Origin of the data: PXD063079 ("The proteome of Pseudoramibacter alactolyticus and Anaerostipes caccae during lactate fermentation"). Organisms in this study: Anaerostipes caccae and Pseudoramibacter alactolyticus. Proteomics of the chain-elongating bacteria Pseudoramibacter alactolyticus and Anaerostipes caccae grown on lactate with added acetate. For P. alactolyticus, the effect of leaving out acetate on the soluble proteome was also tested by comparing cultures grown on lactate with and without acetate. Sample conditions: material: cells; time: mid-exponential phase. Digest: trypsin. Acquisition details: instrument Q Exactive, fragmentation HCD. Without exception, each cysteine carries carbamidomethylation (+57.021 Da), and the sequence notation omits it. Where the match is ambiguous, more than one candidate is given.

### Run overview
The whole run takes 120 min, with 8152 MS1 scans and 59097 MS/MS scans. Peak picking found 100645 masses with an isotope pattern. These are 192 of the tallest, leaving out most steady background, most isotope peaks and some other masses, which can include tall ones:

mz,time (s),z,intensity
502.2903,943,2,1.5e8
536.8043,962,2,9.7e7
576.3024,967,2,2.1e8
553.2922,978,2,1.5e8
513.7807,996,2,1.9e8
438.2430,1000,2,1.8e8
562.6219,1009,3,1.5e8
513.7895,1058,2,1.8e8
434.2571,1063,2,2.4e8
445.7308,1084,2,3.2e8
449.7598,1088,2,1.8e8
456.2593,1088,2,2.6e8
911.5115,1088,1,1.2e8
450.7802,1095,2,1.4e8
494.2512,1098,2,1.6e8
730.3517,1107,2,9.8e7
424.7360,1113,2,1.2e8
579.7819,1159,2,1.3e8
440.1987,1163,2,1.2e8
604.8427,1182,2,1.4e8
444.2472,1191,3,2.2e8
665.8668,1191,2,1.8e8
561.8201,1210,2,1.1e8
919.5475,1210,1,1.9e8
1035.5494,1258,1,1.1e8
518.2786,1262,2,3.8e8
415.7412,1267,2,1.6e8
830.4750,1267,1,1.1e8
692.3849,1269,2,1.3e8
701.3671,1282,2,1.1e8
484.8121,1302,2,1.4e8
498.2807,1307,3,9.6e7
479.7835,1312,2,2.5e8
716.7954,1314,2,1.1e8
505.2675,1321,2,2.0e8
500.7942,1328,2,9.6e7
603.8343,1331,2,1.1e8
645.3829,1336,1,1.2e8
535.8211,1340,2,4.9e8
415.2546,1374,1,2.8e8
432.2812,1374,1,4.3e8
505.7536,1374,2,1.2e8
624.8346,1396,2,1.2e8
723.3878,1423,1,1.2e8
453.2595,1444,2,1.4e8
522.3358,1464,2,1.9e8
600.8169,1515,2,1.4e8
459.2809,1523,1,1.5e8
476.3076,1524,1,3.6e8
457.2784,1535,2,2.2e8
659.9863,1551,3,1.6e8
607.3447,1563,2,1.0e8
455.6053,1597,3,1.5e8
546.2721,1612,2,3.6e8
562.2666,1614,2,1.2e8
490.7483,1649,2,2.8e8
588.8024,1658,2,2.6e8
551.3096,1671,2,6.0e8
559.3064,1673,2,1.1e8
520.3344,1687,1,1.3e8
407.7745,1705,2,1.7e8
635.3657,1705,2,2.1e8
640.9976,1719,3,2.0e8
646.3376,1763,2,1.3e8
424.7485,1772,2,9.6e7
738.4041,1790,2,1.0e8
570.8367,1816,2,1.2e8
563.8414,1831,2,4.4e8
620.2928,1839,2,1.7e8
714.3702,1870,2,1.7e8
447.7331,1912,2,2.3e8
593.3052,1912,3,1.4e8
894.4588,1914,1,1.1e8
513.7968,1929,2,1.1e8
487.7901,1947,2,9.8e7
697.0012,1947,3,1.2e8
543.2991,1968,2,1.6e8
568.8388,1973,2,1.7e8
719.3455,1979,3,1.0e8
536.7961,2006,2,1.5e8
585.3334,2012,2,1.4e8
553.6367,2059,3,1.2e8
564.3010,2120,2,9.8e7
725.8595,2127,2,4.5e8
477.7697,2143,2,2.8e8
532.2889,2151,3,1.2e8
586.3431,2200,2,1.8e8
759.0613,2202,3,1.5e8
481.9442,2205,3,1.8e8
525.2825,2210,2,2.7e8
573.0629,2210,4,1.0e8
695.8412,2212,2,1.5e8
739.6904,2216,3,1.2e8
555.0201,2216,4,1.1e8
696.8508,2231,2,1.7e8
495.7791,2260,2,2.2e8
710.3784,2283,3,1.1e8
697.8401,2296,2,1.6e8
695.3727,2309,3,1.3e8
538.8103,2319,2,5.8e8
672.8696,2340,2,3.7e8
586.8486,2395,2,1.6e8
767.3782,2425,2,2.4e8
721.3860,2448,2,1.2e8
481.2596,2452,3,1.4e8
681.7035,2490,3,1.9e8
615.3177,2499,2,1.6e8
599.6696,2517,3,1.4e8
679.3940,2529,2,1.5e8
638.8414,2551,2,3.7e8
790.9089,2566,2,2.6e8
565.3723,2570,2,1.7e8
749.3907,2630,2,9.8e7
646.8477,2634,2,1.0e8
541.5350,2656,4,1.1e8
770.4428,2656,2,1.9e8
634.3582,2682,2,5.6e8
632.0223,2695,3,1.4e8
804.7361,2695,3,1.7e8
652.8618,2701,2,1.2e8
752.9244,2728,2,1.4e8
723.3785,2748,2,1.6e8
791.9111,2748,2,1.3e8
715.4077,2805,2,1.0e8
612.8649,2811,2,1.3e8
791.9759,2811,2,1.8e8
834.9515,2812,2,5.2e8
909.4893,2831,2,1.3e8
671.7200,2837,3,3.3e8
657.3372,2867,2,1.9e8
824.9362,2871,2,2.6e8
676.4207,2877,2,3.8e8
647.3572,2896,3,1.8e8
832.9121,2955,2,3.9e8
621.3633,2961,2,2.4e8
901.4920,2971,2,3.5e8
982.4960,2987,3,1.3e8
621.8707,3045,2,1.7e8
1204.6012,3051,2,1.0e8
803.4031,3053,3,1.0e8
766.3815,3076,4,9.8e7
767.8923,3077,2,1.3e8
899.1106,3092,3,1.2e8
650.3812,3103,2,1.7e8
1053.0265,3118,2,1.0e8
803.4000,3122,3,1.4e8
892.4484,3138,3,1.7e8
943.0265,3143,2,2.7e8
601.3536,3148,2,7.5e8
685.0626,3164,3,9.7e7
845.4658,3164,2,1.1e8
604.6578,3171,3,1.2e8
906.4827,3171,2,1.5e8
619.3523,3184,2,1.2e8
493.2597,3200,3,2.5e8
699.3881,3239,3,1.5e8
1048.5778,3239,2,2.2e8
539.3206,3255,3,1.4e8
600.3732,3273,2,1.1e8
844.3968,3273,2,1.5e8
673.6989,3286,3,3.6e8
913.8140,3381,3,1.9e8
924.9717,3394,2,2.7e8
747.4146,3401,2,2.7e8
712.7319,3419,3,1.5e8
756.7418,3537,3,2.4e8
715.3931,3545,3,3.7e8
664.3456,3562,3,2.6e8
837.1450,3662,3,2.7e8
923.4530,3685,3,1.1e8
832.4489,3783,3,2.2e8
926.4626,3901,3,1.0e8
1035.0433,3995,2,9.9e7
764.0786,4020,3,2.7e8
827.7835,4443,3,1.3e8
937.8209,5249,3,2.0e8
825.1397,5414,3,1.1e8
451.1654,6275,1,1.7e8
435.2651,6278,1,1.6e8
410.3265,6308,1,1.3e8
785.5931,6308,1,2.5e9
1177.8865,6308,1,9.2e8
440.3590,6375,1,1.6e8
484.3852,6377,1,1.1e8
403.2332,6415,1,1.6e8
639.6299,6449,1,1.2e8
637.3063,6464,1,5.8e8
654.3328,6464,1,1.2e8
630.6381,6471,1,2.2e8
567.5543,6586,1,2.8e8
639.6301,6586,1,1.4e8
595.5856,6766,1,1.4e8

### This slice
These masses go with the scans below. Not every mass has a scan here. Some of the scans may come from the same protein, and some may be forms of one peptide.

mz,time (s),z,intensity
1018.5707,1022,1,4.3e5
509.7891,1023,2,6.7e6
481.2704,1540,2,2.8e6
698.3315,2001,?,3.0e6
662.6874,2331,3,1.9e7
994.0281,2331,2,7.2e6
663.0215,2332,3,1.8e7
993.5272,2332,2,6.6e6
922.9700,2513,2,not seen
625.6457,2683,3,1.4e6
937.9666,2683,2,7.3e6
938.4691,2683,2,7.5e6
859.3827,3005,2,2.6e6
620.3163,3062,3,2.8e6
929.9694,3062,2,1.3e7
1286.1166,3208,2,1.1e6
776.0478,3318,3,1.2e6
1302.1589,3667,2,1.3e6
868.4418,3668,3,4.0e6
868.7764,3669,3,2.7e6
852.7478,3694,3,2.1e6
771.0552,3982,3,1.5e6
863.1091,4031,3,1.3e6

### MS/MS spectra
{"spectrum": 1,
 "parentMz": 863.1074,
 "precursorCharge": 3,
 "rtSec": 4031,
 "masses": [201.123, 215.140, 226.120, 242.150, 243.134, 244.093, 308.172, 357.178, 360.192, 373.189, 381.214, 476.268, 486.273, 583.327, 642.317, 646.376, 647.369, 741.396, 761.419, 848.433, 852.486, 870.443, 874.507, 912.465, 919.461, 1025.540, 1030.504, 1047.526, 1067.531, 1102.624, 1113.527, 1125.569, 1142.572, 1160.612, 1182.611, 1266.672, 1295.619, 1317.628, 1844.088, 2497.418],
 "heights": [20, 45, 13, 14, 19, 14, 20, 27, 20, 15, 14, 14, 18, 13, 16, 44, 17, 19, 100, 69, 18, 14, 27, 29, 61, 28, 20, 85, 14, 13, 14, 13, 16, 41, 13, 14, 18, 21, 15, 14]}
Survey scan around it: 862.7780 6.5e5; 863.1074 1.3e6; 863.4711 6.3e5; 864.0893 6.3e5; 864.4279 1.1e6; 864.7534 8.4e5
Labelled peaks:
476.268 → y4
646.376 → y6 +GI
848.433 → y8 +SD
919.461 → y9 +A
1047.526 → y10 +Q
1160.612 → y11 +I
243.134 → b2 +IE
357.178 → b3 +N
642.317 → b6 +VEG
1030.504 → y10-NH3
1295.619 → b12-H2O
215.140 → a2
201.123 → SI internal
242.150 → IQ internal
244.093 → EN internal
First choice: IENVEGVENIESIIQASDGIMVAR via the M+1 peak
Certainty: moderate
Other contenders: IENVEGVEN(+0.98)IESIIQASDGIMVAR (very weak)
Source protein: Pyruvate kinase (pyk, B0M9Z8, Anaerostipes caccae)

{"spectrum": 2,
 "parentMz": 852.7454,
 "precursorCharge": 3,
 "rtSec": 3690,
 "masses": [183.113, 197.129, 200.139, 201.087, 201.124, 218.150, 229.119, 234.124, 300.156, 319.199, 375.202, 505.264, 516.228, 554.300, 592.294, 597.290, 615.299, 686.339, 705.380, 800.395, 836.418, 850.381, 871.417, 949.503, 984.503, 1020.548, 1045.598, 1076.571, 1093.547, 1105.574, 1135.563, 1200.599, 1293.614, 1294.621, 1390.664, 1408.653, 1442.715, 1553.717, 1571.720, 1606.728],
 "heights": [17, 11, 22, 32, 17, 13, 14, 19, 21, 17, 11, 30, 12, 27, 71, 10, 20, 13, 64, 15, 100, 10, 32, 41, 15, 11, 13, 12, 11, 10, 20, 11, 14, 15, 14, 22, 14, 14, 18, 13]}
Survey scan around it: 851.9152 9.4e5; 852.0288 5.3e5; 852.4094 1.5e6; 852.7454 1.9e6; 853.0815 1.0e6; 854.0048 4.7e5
Labelled peaks:
218.150 → y2 +AK
319.199 → y3 +T
505.264 → y5 +GE
592.294 → y6 +S
705.380 → y7 +L
836.418 → y8 +M
949.503 → y9 +I
1020.548 → y10 +A
1135.563 → y11 +D
1408.653 → y14 +DGT
1571.720 → y15 +Y
201.087 → b2 +AE
300.156 → b3 +V
516.228 → b5 +TD
615.299 → b6 +V
686.339 → b7 +A
871.417 → b9 +NA
984.503 → b10 +I
1606.728 → b16
200.139 → y2-H2O
201.124 → y2-NH3
1390.664 → y14-H2O
1553.717 → y15-H2O
597.290 → b6-H2O
229.119 → EV internal
First choice: AEVTDVANAIYDGTDAIMLSGETAK via the M+1 peak
Certainty: very strong
Source protein: Pyruvate kinase (pyk, B0M9Z8, Anaerostipes caccae)

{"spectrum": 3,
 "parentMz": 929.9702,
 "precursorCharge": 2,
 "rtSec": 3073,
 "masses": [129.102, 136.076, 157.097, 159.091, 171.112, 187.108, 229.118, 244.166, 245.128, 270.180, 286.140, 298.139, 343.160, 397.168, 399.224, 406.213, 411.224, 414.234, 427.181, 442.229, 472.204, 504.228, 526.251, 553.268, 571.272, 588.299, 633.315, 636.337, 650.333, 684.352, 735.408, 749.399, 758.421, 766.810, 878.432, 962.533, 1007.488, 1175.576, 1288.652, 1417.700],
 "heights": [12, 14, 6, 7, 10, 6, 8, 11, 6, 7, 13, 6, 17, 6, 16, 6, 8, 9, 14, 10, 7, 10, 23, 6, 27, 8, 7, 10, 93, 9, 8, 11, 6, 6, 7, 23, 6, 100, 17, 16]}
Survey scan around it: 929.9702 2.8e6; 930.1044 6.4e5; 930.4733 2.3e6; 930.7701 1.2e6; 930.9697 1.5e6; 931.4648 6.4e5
Labelled peaks:
406.213 → y3 +MQK
650.333 → y5 +PF
749.399 → y6 +V
878.432 → y7 +E
1007.488 → y8 +E
1175.576 → y10 +PA
588.299 → y10++
1288.652 → y11 +I
1417.700 → y12 +E
286.140 → b3 +GDL
343.160 → b4 +G
442.229 → b5 +V
571.272 → b6 +E
684.352 → b7 +I
129.102 → y1-H2O
633.315 → y5-NH3
553.268 → b6-H2O
414.234 → a5
157.097 → GV internal
171.112 → LG internal
229.118 → DL internal
245.128 → PF internal
270.180 → LGV internal
298.139 → PAE internal
399.224 → LGVE internal
411.224 → EIPA internal
427.181 → PAEE internal
504.228 → PFMQ internal
526.251 → PAEEV internal
First choice: GDLGVEIPAEEVPFMQK
Certainty: very strong
Source protein: Pyruvate kinase (pyk, B0M9Z8, Anaerostipes caccae)

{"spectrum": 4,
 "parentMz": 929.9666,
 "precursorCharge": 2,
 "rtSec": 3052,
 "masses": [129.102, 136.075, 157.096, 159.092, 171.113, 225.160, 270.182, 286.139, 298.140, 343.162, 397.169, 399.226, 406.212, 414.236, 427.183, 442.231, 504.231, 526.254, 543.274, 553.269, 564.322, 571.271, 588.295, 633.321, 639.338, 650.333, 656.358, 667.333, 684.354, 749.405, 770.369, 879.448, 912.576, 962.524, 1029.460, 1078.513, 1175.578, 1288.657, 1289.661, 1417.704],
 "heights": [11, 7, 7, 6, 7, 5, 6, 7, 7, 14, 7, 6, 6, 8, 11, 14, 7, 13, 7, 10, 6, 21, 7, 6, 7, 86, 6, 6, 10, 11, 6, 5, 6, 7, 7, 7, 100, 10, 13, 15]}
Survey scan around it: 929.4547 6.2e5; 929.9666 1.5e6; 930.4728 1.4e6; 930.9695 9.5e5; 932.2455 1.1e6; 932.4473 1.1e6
Same precursor as scan 3 and at about the same time. Recurring here: scan 3's b7, y3, y5, y6, y10, y10++, y11 and y12.
Labelled peaks:
406.212 → y3 +MQK
650.333 → y5 +PF
749.405 → y6 +V
1078.513 → y9 +AEE
1175.578 → y10 +P
588.295 → y10++
1288.657 → y11 +I
1417.704 → y12 +E
286.139 → b3 +GDL
343.162 → b4 +G
442.231 → b5 +V
571.271 → b6 +E
684.354 → b7 +I
129.102 → y1-H2O
553.269 → b6-H2O
414.236 → a5
543.274 → a6
656.358 → a7
157.096 → GV internal
171.113 → LG internal
270.182 → LGV internal
298.140 → PAE internal
399.226 → LGVE internal
427.183 → PAEE internal
504.231 → PFMQ internal
526.254 → PAEEV internal
1289.661 → y11 13C
First choice: GDLGVEIPAEEVPFMQK
Certainty: very strong
Source protein: Pyruvate kinase (pyk, B0M9Z8, Anaerostipes caccae)

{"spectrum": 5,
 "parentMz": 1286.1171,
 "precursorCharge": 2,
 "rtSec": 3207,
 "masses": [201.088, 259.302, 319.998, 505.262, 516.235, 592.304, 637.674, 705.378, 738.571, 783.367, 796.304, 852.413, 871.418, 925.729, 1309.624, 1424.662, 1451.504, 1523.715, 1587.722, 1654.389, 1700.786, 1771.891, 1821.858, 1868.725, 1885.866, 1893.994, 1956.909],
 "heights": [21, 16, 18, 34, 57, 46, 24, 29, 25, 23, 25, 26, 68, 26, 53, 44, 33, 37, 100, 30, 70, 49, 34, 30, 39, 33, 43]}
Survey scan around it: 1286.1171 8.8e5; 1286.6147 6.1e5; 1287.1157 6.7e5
Labelled peaks:
505.262 → y5
592.304 → y6 +S
705.378 → y7 +L
852.413 → y8 +M(+15.99)
1309.624 → y13
1424.662 → y14 +D
1587.722 → y15 +Y
1700.786 → y16 +I
1885.866 → y18 +NA
1956.909 → y19 +A
201.088 → b2 +AE
516.235 → b5 +VTD
871.418 → b9
1523.715 → y15-CH4SO
First choice: AEVTDVANAIYDGTDAIM(+15.99)LSGETAK
Certainty: very strong
Source protein: Pyruvate kinase (pyk, B0M9Z8, Anaerostipes caccae)

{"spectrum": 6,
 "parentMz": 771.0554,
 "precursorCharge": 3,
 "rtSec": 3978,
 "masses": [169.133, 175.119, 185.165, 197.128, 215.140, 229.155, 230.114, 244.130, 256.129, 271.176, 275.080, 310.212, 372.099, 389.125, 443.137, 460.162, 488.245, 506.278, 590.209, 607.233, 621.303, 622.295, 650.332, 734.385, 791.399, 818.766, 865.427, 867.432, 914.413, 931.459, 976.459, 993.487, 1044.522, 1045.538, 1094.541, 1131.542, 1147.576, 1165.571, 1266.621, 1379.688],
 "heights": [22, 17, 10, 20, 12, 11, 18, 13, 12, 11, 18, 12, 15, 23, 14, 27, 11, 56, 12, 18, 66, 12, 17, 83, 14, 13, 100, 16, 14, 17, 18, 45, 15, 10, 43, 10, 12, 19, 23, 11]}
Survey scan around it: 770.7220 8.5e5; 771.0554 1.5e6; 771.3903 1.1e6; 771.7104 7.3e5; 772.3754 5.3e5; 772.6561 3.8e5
Labelled peaks:
175.119 → y1 +R
506.278 → y4 +SMI
621.303 → y5 +D
734.385 → y6 +L
865.427 → y7 +M
993.487 → y8 +Q
1094.541 → y9 +T
1165.571 → y10 +A
1266.621 → y11 +T
1379.688 → y12 +I
275.080 → b2 +CN
389.125 → b3 +N
460.162 → b4 +A
607.233 → b5 +F
931.459 → b8 +KPV
1044.522 → b9 +I
271.176 → y2-NH3
976.459 → y8-NH3
488.245 → y8-H2O++
1147.576 → y10-H2O
372.099 → b3-NH3
443.137 → b4-NH3
590.209 → b5-NH3
914.413 → b8-NH3
650.332 → b12-H2O++
169.133 → PV-CO internal
197.128 → PV internal
215.140 → IT internal
230.114 → TQ internal
310.212 → PVI internal
First choice: CNNAFKPVITATQMLDSMIR via the M+1 peak
Certainty: very strong
Source protein: Pyruvate kinase (pyk, B0M9Z8, Anaerostipes caccae)

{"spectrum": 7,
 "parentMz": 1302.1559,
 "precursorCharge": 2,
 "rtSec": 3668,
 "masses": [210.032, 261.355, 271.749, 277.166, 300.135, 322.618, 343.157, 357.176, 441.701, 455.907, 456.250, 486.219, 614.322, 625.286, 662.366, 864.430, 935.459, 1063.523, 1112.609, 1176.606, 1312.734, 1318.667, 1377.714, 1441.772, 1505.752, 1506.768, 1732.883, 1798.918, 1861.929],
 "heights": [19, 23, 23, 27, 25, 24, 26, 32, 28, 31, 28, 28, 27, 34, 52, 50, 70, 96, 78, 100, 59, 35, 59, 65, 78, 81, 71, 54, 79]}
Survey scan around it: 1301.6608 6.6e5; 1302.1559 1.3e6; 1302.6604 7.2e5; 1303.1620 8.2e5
Labelled peaks:
662.366 → y6
864.430 → y8 +SD
935.459 → y9 +A
1063.523 → y10 +Q
1176.606 → y11 +I
1505.752 → y14 +ESI
1732.883 → y16 +NI
1861.929 → y17 +E
357.176 → b3 +IEN
456.250 → b4 +V
1112.609 → y11-CH4SO
1441.772 → y14-CH4SO
625.286 → b6-NH3
486.219 → ENIE internal
1506.768 → y14 13C
First choice: IENVEGVENIESIIQASDGIM(+15.99)VAR via the M+1 peak
Certainty: strong
Source protein: Pyruvate kinase (pyk, B0M9Z8, Anaerostipes caccae)

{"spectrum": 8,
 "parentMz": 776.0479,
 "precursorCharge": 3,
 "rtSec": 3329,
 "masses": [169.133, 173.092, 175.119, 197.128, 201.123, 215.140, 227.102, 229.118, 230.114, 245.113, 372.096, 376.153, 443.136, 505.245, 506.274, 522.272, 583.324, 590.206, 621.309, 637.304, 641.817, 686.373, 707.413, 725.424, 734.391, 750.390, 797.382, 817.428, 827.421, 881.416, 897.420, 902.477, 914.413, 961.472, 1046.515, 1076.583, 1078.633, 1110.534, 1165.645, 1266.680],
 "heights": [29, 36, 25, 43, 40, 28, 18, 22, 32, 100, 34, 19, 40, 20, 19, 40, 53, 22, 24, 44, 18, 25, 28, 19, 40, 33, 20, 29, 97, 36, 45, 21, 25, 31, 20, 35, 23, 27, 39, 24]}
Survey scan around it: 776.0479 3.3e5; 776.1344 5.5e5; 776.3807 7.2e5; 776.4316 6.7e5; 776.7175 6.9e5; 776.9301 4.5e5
Labelled peaks:
175.119 → y1 +R
522.272 → y4 +SM(+15.99)I
637.304 → y5 +D
750.390 → y6 +L
881.416 → y7 +M
505.245 → y8++ +Q
1110.534 → y9 +T
641.817 → y11++ +TA
817.428 → y7-CH4SO
372.096 → b3-NH3
443.136 → b4-NH3
590.206 → b5-NH3
914.413 → b8-NH3
First choice: CNNAFKPVITATQMLDSM(+15.99)IR
Certainty: weak
Other contenders: CNNAFKPVITATQM(+15.99)LDSMIR (weak)
Source protein: Pyruvate kinase (pyk, B0M9Z8, Anaerostipes caccae)

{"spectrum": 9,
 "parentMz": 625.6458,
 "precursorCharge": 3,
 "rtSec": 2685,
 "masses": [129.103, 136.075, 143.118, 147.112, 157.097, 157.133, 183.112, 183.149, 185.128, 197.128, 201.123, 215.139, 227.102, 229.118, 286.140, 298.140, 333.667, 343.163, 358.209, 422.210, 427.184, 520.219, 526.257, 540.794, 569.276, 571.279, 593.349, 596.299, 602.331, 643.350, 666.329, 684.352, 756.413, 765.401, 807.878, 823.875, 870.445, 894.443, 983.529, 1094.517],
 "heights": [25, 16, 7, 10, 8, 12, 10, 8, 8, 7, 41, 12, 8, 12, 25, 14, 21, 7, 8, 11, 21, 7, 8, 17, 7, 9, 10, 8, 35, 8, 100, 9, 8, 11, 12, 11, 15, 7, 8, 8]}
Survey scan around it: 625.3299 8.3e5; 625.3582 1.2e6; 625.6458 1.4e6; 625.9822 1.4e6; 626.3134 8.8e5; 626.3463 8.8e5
Against scan 3, the neutral mass is about 15.99 Da heavier. Shared peaks include that scan's b3, b4, b6 and b7. Moved by the same mass, divided by the ion's charge: scan 3's y3 to 422.210, y5 to 666.329, y6 to 765.401, y10++ to 596.299.
Labelled peaks:
147.112 → y1 +K
422.210 → y3 +M(+15.99)Q
569.276 → y4 +F
666.329 → y5 +P
333.667 → y5++
765.401 → y6 +V
894.443 → y7 +E
1094.517 → y9 +AE
596.299 → y10++ +P
286.140 → b3 +GDL
343.163 → b4 +G
571.279 → b6 +VE
684.352 → b7 +I
129.103 → y1-H2O
358.209 → y3-CH4SO
602.331 → y5-CH4SO
298.140 → PAE internal
427.184 → PAEE internal
First choice: GDLGVEIPAEEVPFM(+15.99)QK
Certainty: very strong
Source protein: Pyruvate kinase (pyk, B0M9Z8, Anaerostipes caccae)

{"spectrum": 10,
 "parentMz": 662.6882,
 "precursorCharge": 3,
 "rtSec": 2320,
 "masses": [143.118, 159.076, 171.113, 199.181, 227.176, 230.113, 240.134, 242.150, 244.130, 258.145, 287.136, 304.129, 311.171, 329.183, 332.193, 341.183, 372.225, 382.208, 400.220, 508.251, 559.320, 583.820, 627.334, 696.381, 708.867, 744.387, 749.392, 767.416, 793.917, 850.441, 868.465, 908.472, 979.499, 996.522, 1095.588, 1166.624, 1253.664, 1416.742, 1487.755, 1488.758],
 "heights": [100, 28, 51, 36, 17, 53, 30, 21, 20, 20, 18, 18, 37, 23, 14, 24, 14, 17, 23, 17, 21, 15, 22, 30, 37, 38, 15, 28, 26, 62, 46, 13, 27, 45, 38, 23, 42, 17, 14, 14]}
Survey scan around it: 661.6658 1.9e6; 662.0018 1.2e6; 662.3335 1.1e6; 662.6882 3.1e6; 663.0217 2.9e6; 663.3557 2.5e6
Labelled peaks:
332.193 → y3 +NAK
559.320 → y5 +NI
696.381 → y6 +H
767.416 → y7 +A
868.465 → y8 +T
996.522 → y9 +Q
1095.588 → y10 +V
1166.624 → y11 +A
583.820 → y11++
1253.664 → y12 +S
627.334 → y12++
708.867 → y13++ +Y
1487.755 → y14 +A
744.387 → y14++
793.917 → y15++ +V
908.472 → y18++ +SAA
171.113 → b2 +GI
258.145 → b3 +S
329.183 → b4 +A
400.220 → b5 +A
979.499 → y9-NH3
240.134 → b3-H2O
311.171 → b4-H2O
382.208 → b5-H2O
143.118 → a2
372.225 → a5
159.076 → SA internal
230.113 → QT internal
242.150 → AAV internal
1488.758 → y14 13C
First choice: GISAAVAYSAVQTAHNINAK
Certainty: very strong
Source protein: Pyruvate kinase (pyk, B0M9Z8, Anaerostipes caccae)

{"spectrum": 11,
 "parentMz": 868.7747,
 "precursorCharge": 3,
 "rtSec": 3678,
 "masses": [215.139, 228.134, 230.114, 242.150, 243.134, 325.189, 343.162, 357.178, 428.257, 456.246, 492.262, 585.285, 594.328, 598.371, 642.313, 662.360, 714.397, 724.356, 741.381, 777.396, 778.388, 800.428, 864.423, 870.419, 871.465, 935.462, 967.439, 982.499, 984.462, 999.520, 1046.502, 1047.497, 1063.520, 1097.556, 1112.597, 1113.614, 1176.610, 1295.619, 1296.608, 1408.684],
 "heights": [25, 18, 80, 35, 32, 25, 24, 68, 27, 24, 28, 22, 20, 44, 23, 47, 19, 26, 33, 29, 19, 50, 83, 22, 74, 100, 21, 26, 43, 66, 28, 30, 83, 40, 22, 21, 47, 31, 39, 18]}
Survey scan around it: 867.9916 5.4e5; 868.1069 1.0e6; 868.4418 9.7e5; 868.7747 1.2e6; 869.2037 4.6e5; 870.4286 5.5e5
Labelled peaks:
492.262 → y4
662.360 → y6 +GI
777.396 → y7 +D
864.423 → y8 +S
935.462 → y9 +A
1063.520 → y10 +Q
1176.610 → y11 +I
243.134 → b2 +IE
357.178 → b3 +N
456.246 → b4 +V
585.285 → b5 +E
642.313 → b6 +G
741.381 → b7 +V
870.419 → b8 +E
984.462 → b9 +N
1097.556 → b10 +I
598.371 → y6-CH4SO
800.428 → y8-CH4SO
871.465 → y9-CH4SO
999.520 → y10-CH4SO
1046.502 → y10-NH3
724.356 → b7-NH3
967.439 → b9-NH3
1295.619 → b12-H2O
1296.608 → b12-NH3
1408.684 → b13-H2O
215.139 → a2
228.134 → NI internal
242.150 → IQ internal
343.162 → ENV internal
1047.497 → y10-NH3 13C
First choice: IENVEGVENIESIIQASDGIM(+15.99)VAR via the M+2 peak
Certainty: very strong
Source protein: Pyruvate kinase (pyk, B0M9Z8, Anaerostipes caccae)

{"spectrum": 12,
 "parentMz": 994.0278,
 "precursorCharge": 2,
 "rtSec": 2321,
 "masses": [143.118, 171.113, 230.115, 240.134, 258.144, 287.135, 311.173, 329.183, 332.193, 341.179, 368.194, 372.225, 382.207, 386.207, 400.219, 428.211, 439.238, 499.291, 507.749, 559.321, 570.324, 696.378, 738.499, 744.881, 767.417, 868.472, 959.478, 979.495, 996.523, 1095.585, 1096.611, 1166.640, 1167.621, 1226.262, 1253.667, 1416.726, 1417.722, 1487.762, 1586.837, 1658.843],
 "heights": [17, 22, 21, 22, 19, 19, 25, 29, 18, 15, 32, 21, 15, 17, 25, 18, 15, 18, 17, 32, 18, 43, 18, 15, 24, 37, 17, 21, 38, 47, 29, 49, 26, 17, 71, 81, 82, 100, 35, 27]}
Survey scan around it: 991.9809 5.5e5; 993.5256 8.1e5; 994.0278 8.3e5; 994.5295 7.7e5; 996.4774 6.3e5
Labelled peaks:
332.193 → y3 +NAK
559.321 → y5 +NI
696.378 → y6 +H
767.417 → y7 +A
868.472 → y8 +T
996.523 → y9 +Q
1095.585 → y10 +V
1166.640 → y11 +A
1253.667 → y12 +S
1416.726 → y13 +Y
1487.762 → y14 +A
1586.837 → y15 +V
171.113 → b2 +GI
258.144 → b3 +S
329.183 → b4 +A
400.219 → b5 +A
499.291 → b6 +V
570.324 → b7 +A
979.495 → y9-NH3
240.134 → b3-H2O
311.173 → b4-H2O
382.207 → b5-H2O
143.118 → a2
372.225 → a5
230.115 → QT internal
386.207 → SAVQ internal
1417.722 → y13 13C
First choice: GISAAVAYSAVQTAHNINAK via the M+1 peak
Certainty: very strong
Source protein: Pyruvate kinase (pyk, B0M9Z8, Anaerostipes caccae)

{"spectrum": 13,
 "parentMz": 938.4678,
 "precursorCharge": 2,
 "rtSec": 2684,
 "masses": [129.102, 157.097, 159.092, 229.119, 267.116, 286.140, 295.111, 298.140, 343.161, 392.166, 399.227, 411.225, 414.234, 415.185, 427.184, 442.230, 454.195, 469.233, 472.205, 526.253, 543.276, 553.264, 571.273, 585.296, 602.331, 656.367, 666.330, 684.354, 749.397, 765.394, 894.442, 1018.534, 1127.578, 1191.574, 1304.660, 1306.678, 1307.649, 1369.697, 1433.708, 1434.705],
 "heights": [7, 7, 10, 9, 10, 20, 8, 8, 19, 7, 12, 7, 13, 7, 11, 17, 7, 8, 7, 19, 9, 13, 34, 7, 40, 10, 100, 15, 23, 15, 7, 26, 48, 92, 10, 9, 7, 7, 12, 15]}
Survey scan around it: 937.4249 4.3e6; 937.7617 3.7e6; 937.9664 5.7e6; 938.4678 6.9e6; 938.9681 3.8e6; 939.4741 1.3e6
Labelled peaks:
666.330 → y5
765.394 → y6 +V
894.442 → y7 +E
1191.574 → y10 +PAE
1304.660 → y11 +I
1433.708 → y12 +E
286.140 → b3 +GDL
343.161 → b4 +G
442.230 → b5 +V
571.273 → b6 +E
684.354 → b7 +I
129.102 → y1-H2O
602.331 → y5-CH4SO
1127.578 → y10-CH4SO
1369.697 → y12-CH4SO
553.264 → b6-H2O
414.234 → a5
543.276 → a6
656.367 → a7
157.097 → GV internal
229.119 → DL internal
267.116 → FM(+15.99)-CO internal
295.111 → FM(+15.99) internal
298.140 → PAE internal
392.166 → PFM(+15.99) internal
399.227 → LGVE internal
411.225 → EIPA internal
427.184 → PAEE internal
526.253 → PAEEV internal
1434.705 → y12 13C
First choice: GDLGVEIPAEEVPFM(+15.99)QK via the M+1 peak
Certainty: strong
Source protein: Pyruvate kinase (pyk, B0M9Z8, Anaerostipes caccae)

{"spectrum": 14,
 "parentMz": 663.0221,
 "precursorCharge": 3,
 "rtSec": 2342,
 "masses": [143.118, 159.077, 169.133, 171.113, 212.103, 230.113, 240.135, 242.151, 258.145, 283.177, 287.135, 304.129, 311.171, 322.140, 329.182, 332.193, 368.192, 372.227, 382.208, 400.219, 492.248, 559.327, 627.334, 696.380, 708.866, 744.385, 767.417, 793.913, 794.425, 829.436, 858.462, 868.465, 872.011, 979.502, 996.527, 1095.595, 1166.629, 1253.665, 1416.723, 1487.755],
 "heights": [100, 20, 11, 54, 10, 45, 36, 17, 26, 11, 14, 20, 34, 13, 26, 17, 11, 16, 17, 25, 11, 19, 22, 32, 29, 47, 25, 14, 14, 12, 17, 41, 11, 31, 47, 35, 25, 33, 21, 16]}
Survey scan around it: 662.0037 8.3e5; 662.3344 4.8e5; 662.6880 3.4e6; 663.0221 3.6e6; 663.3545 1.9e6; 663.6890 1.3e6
Labelled peaks:
332.193 → y3 +NAK
696.380 → y6 +HNI
767.417 → y7 +A
868.465 → y8 +T
996.527 → y9 +Q
1095.595 → y10 +V
1166.629 → y11 +A
1253.665 → y12 +S
627.334 → y12++
1416.723 → y13 +Y
708.866 → y13++
1487.755 → y14 +A
744.385 → y14++
793.913 → y15++ +V
829.436 → y16++ +A
171.113 → b2 +GI
258.145 → b3 +S
329.182 → b4 +A
400.219 → b5 +A
979.502 → y9-NH3
240.135 → b3-H2O
311.171 → b4-H2O
382.208 → b5-H2O
143.118 → a2
372.227 → a5
159.077 → SA internal
212.103 → QT-H2O internal
230.113 → QT internal
242.151 → AAV internal
304.129 → AYS-H2O internal
322.140 → AYS internal
First choice: GISAAVAYSAVQTAHNINAK via the M+1 peak
Certainty: very strong
Source protein: Pyruvate kinase (pyk, B0M9Z8, Anaerostipes caccae)

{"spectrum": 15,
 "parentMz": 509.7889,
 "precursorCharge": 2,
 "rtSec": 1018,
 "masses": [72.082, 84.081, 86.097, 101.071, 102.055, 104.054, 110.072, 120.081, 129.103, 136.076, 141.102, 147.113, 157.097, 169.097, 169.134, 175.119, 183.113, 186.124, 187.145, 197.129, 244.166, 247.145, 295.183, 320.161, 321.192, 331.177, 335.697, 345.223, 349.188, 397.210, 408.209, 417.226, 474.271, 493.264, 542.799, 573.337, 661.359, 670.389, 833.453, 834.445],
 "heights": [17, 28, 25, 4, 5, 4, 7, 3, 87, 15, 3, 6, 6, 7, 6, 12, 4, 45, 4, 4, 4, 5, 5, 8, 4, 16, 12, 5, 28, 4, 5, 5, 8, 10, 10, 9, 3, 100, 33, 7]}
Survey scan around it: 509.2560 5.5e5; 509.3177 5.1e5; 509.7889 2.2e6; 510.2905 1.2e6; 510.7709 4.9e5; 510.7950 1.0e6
Labelled peaks:
175.119 → y1 +R
345.223 → y3 +AV
474.271 → y4 +E
573.337 → y5 +V
670.389 → y6 +P
335.697 → y6++
833.453 → y7 +Y
417.226 → y7++
186.124 → b2 +GK
349.188 → b3 +Y
169.097 → b2-NH3
331.177 → b3-H2O
321.192 → a3
169.134 → PV-CO internal
197.129 → PV internal
397.210 → PVEA internal
72.082 → immonium V
84.081 → immonium K-NH3
102.055 → immonium E
136.076 → immonium Y
First choice: GKYPVEAVR
Certainty: very strong
Source protein: Pyruvate kinase (pyk, B0M9Z8, Anaerostipes caccae)

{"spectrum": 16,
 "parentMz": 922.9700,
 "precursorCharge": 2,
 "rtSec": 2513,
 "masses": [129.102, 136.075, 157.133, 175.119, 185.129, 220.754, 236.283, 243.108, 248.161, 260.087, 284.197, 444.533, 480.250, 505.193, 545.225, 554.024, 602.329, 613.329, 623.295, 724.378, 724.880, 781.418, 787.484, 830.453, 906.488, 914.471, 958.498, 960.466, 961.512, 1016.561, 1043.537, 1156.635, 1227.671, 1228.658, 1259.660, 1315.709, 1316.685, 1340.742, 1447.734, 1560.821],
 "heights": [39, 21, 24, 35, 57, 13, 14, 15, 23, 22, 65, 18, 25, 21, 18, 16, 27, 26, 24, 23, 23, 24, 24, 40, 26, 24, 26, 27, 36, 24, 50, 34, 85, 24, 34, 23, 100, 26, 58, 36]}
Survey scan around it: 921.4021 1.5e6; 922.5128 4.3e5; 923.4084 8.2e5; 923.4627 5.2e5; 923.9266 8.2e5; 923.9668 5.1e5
Labelled peaks:
248.161 → y2 +TK
613.329 → y5 +HLD
1043.537 → y9
1156.635 → y10 +I
1227.671 → y11 +A
1340.742 → y12 +I
505.193 → b4
129.102 → y1-H2O
First choice: MMNQIAISTELHLDTK
Certainty: strong
Source protein: Pyruvate kinase (pyk, B0M9Z8, Anaerostipes caccae)

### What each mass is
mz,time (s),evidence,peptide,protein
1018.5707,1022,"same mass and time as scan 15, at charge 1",GKYPVEAVR,pyk
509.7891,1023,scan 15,GKYPVEAVR,pyk
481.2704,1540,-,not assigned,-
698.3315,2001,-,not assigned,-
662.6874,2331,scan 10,GISAAVAYSAVQTAHNINAK,pyk
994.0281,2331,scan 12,GISAAVAYSAVQTAHNINAK via the M+1 peak,pyk
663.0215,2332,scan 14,GISAAVAYSAVQTAHNINAK via the M+1 peak,pyk
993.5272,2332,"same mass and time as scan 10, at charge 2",GISAAVAYSAVQTAHNINAK,pyk
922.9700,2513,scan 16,MMNQIAISTELHLDTK,pyk
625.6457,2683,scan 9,GDLGVEIPAEEVPFM(+15.99)QK,pyk
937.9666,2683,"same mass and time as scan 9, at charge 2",GDLGVEIPAEEVPFM(+15.99)QK,pyk
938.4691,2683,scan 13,GDLGVEIPAEEVPFM(+15.99)QK via the M+1 peak,pyk
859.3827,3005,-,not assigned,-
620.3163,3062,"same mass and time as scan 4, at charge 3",GDLGVEIPAEEVPFMQK,pyk
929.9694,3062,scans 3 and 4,GDLGVEIPAEEVPFMQK,pyk
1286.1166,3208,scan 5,AEVTDVANAIYDGTDAIM(+15.99)LSGETAK,pyk
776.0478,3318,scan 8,CNNAFKPVITATQMLDSM(+15.99)IR (site uncertain),pyk
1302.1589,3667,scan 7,IENVEGVENIESIIQASDGIM(+15.99)VAR via the M+1 peak,pyk
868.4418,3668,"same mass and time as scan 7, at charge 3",IENVEGVENIESIIQASDGIM(+15.99)VAR via the M+1 peak,pyk
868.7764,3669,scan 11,IENVEGVENIESIIQASDGIM(+15.99)VAR via the M+2 peak,pyk
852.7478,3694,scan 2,AEVTDVANAIYDGTDAIMLSGETAK via the M+1 peak,pyk
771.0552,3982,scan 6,CNNAFKPVITATQMLDSMIR via the M+1 peak,pyk
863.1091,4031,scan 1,IENVEGVENIESIIQASDGIMVAR via the M+1 peak (uncertain),pyk

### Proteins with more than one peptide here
- Scans 1, 2, 3, 4, 5, 6, 7, 8, 9, 10, 11, 12, 13, 14, 15 and 16: 7 peptides of Pyruvate kinase (pyk, B0M9Z8, Anaerostipes caccae). These scans cover residues 228-268, 274-293, 300-349 and 361-380 of its 483 residues.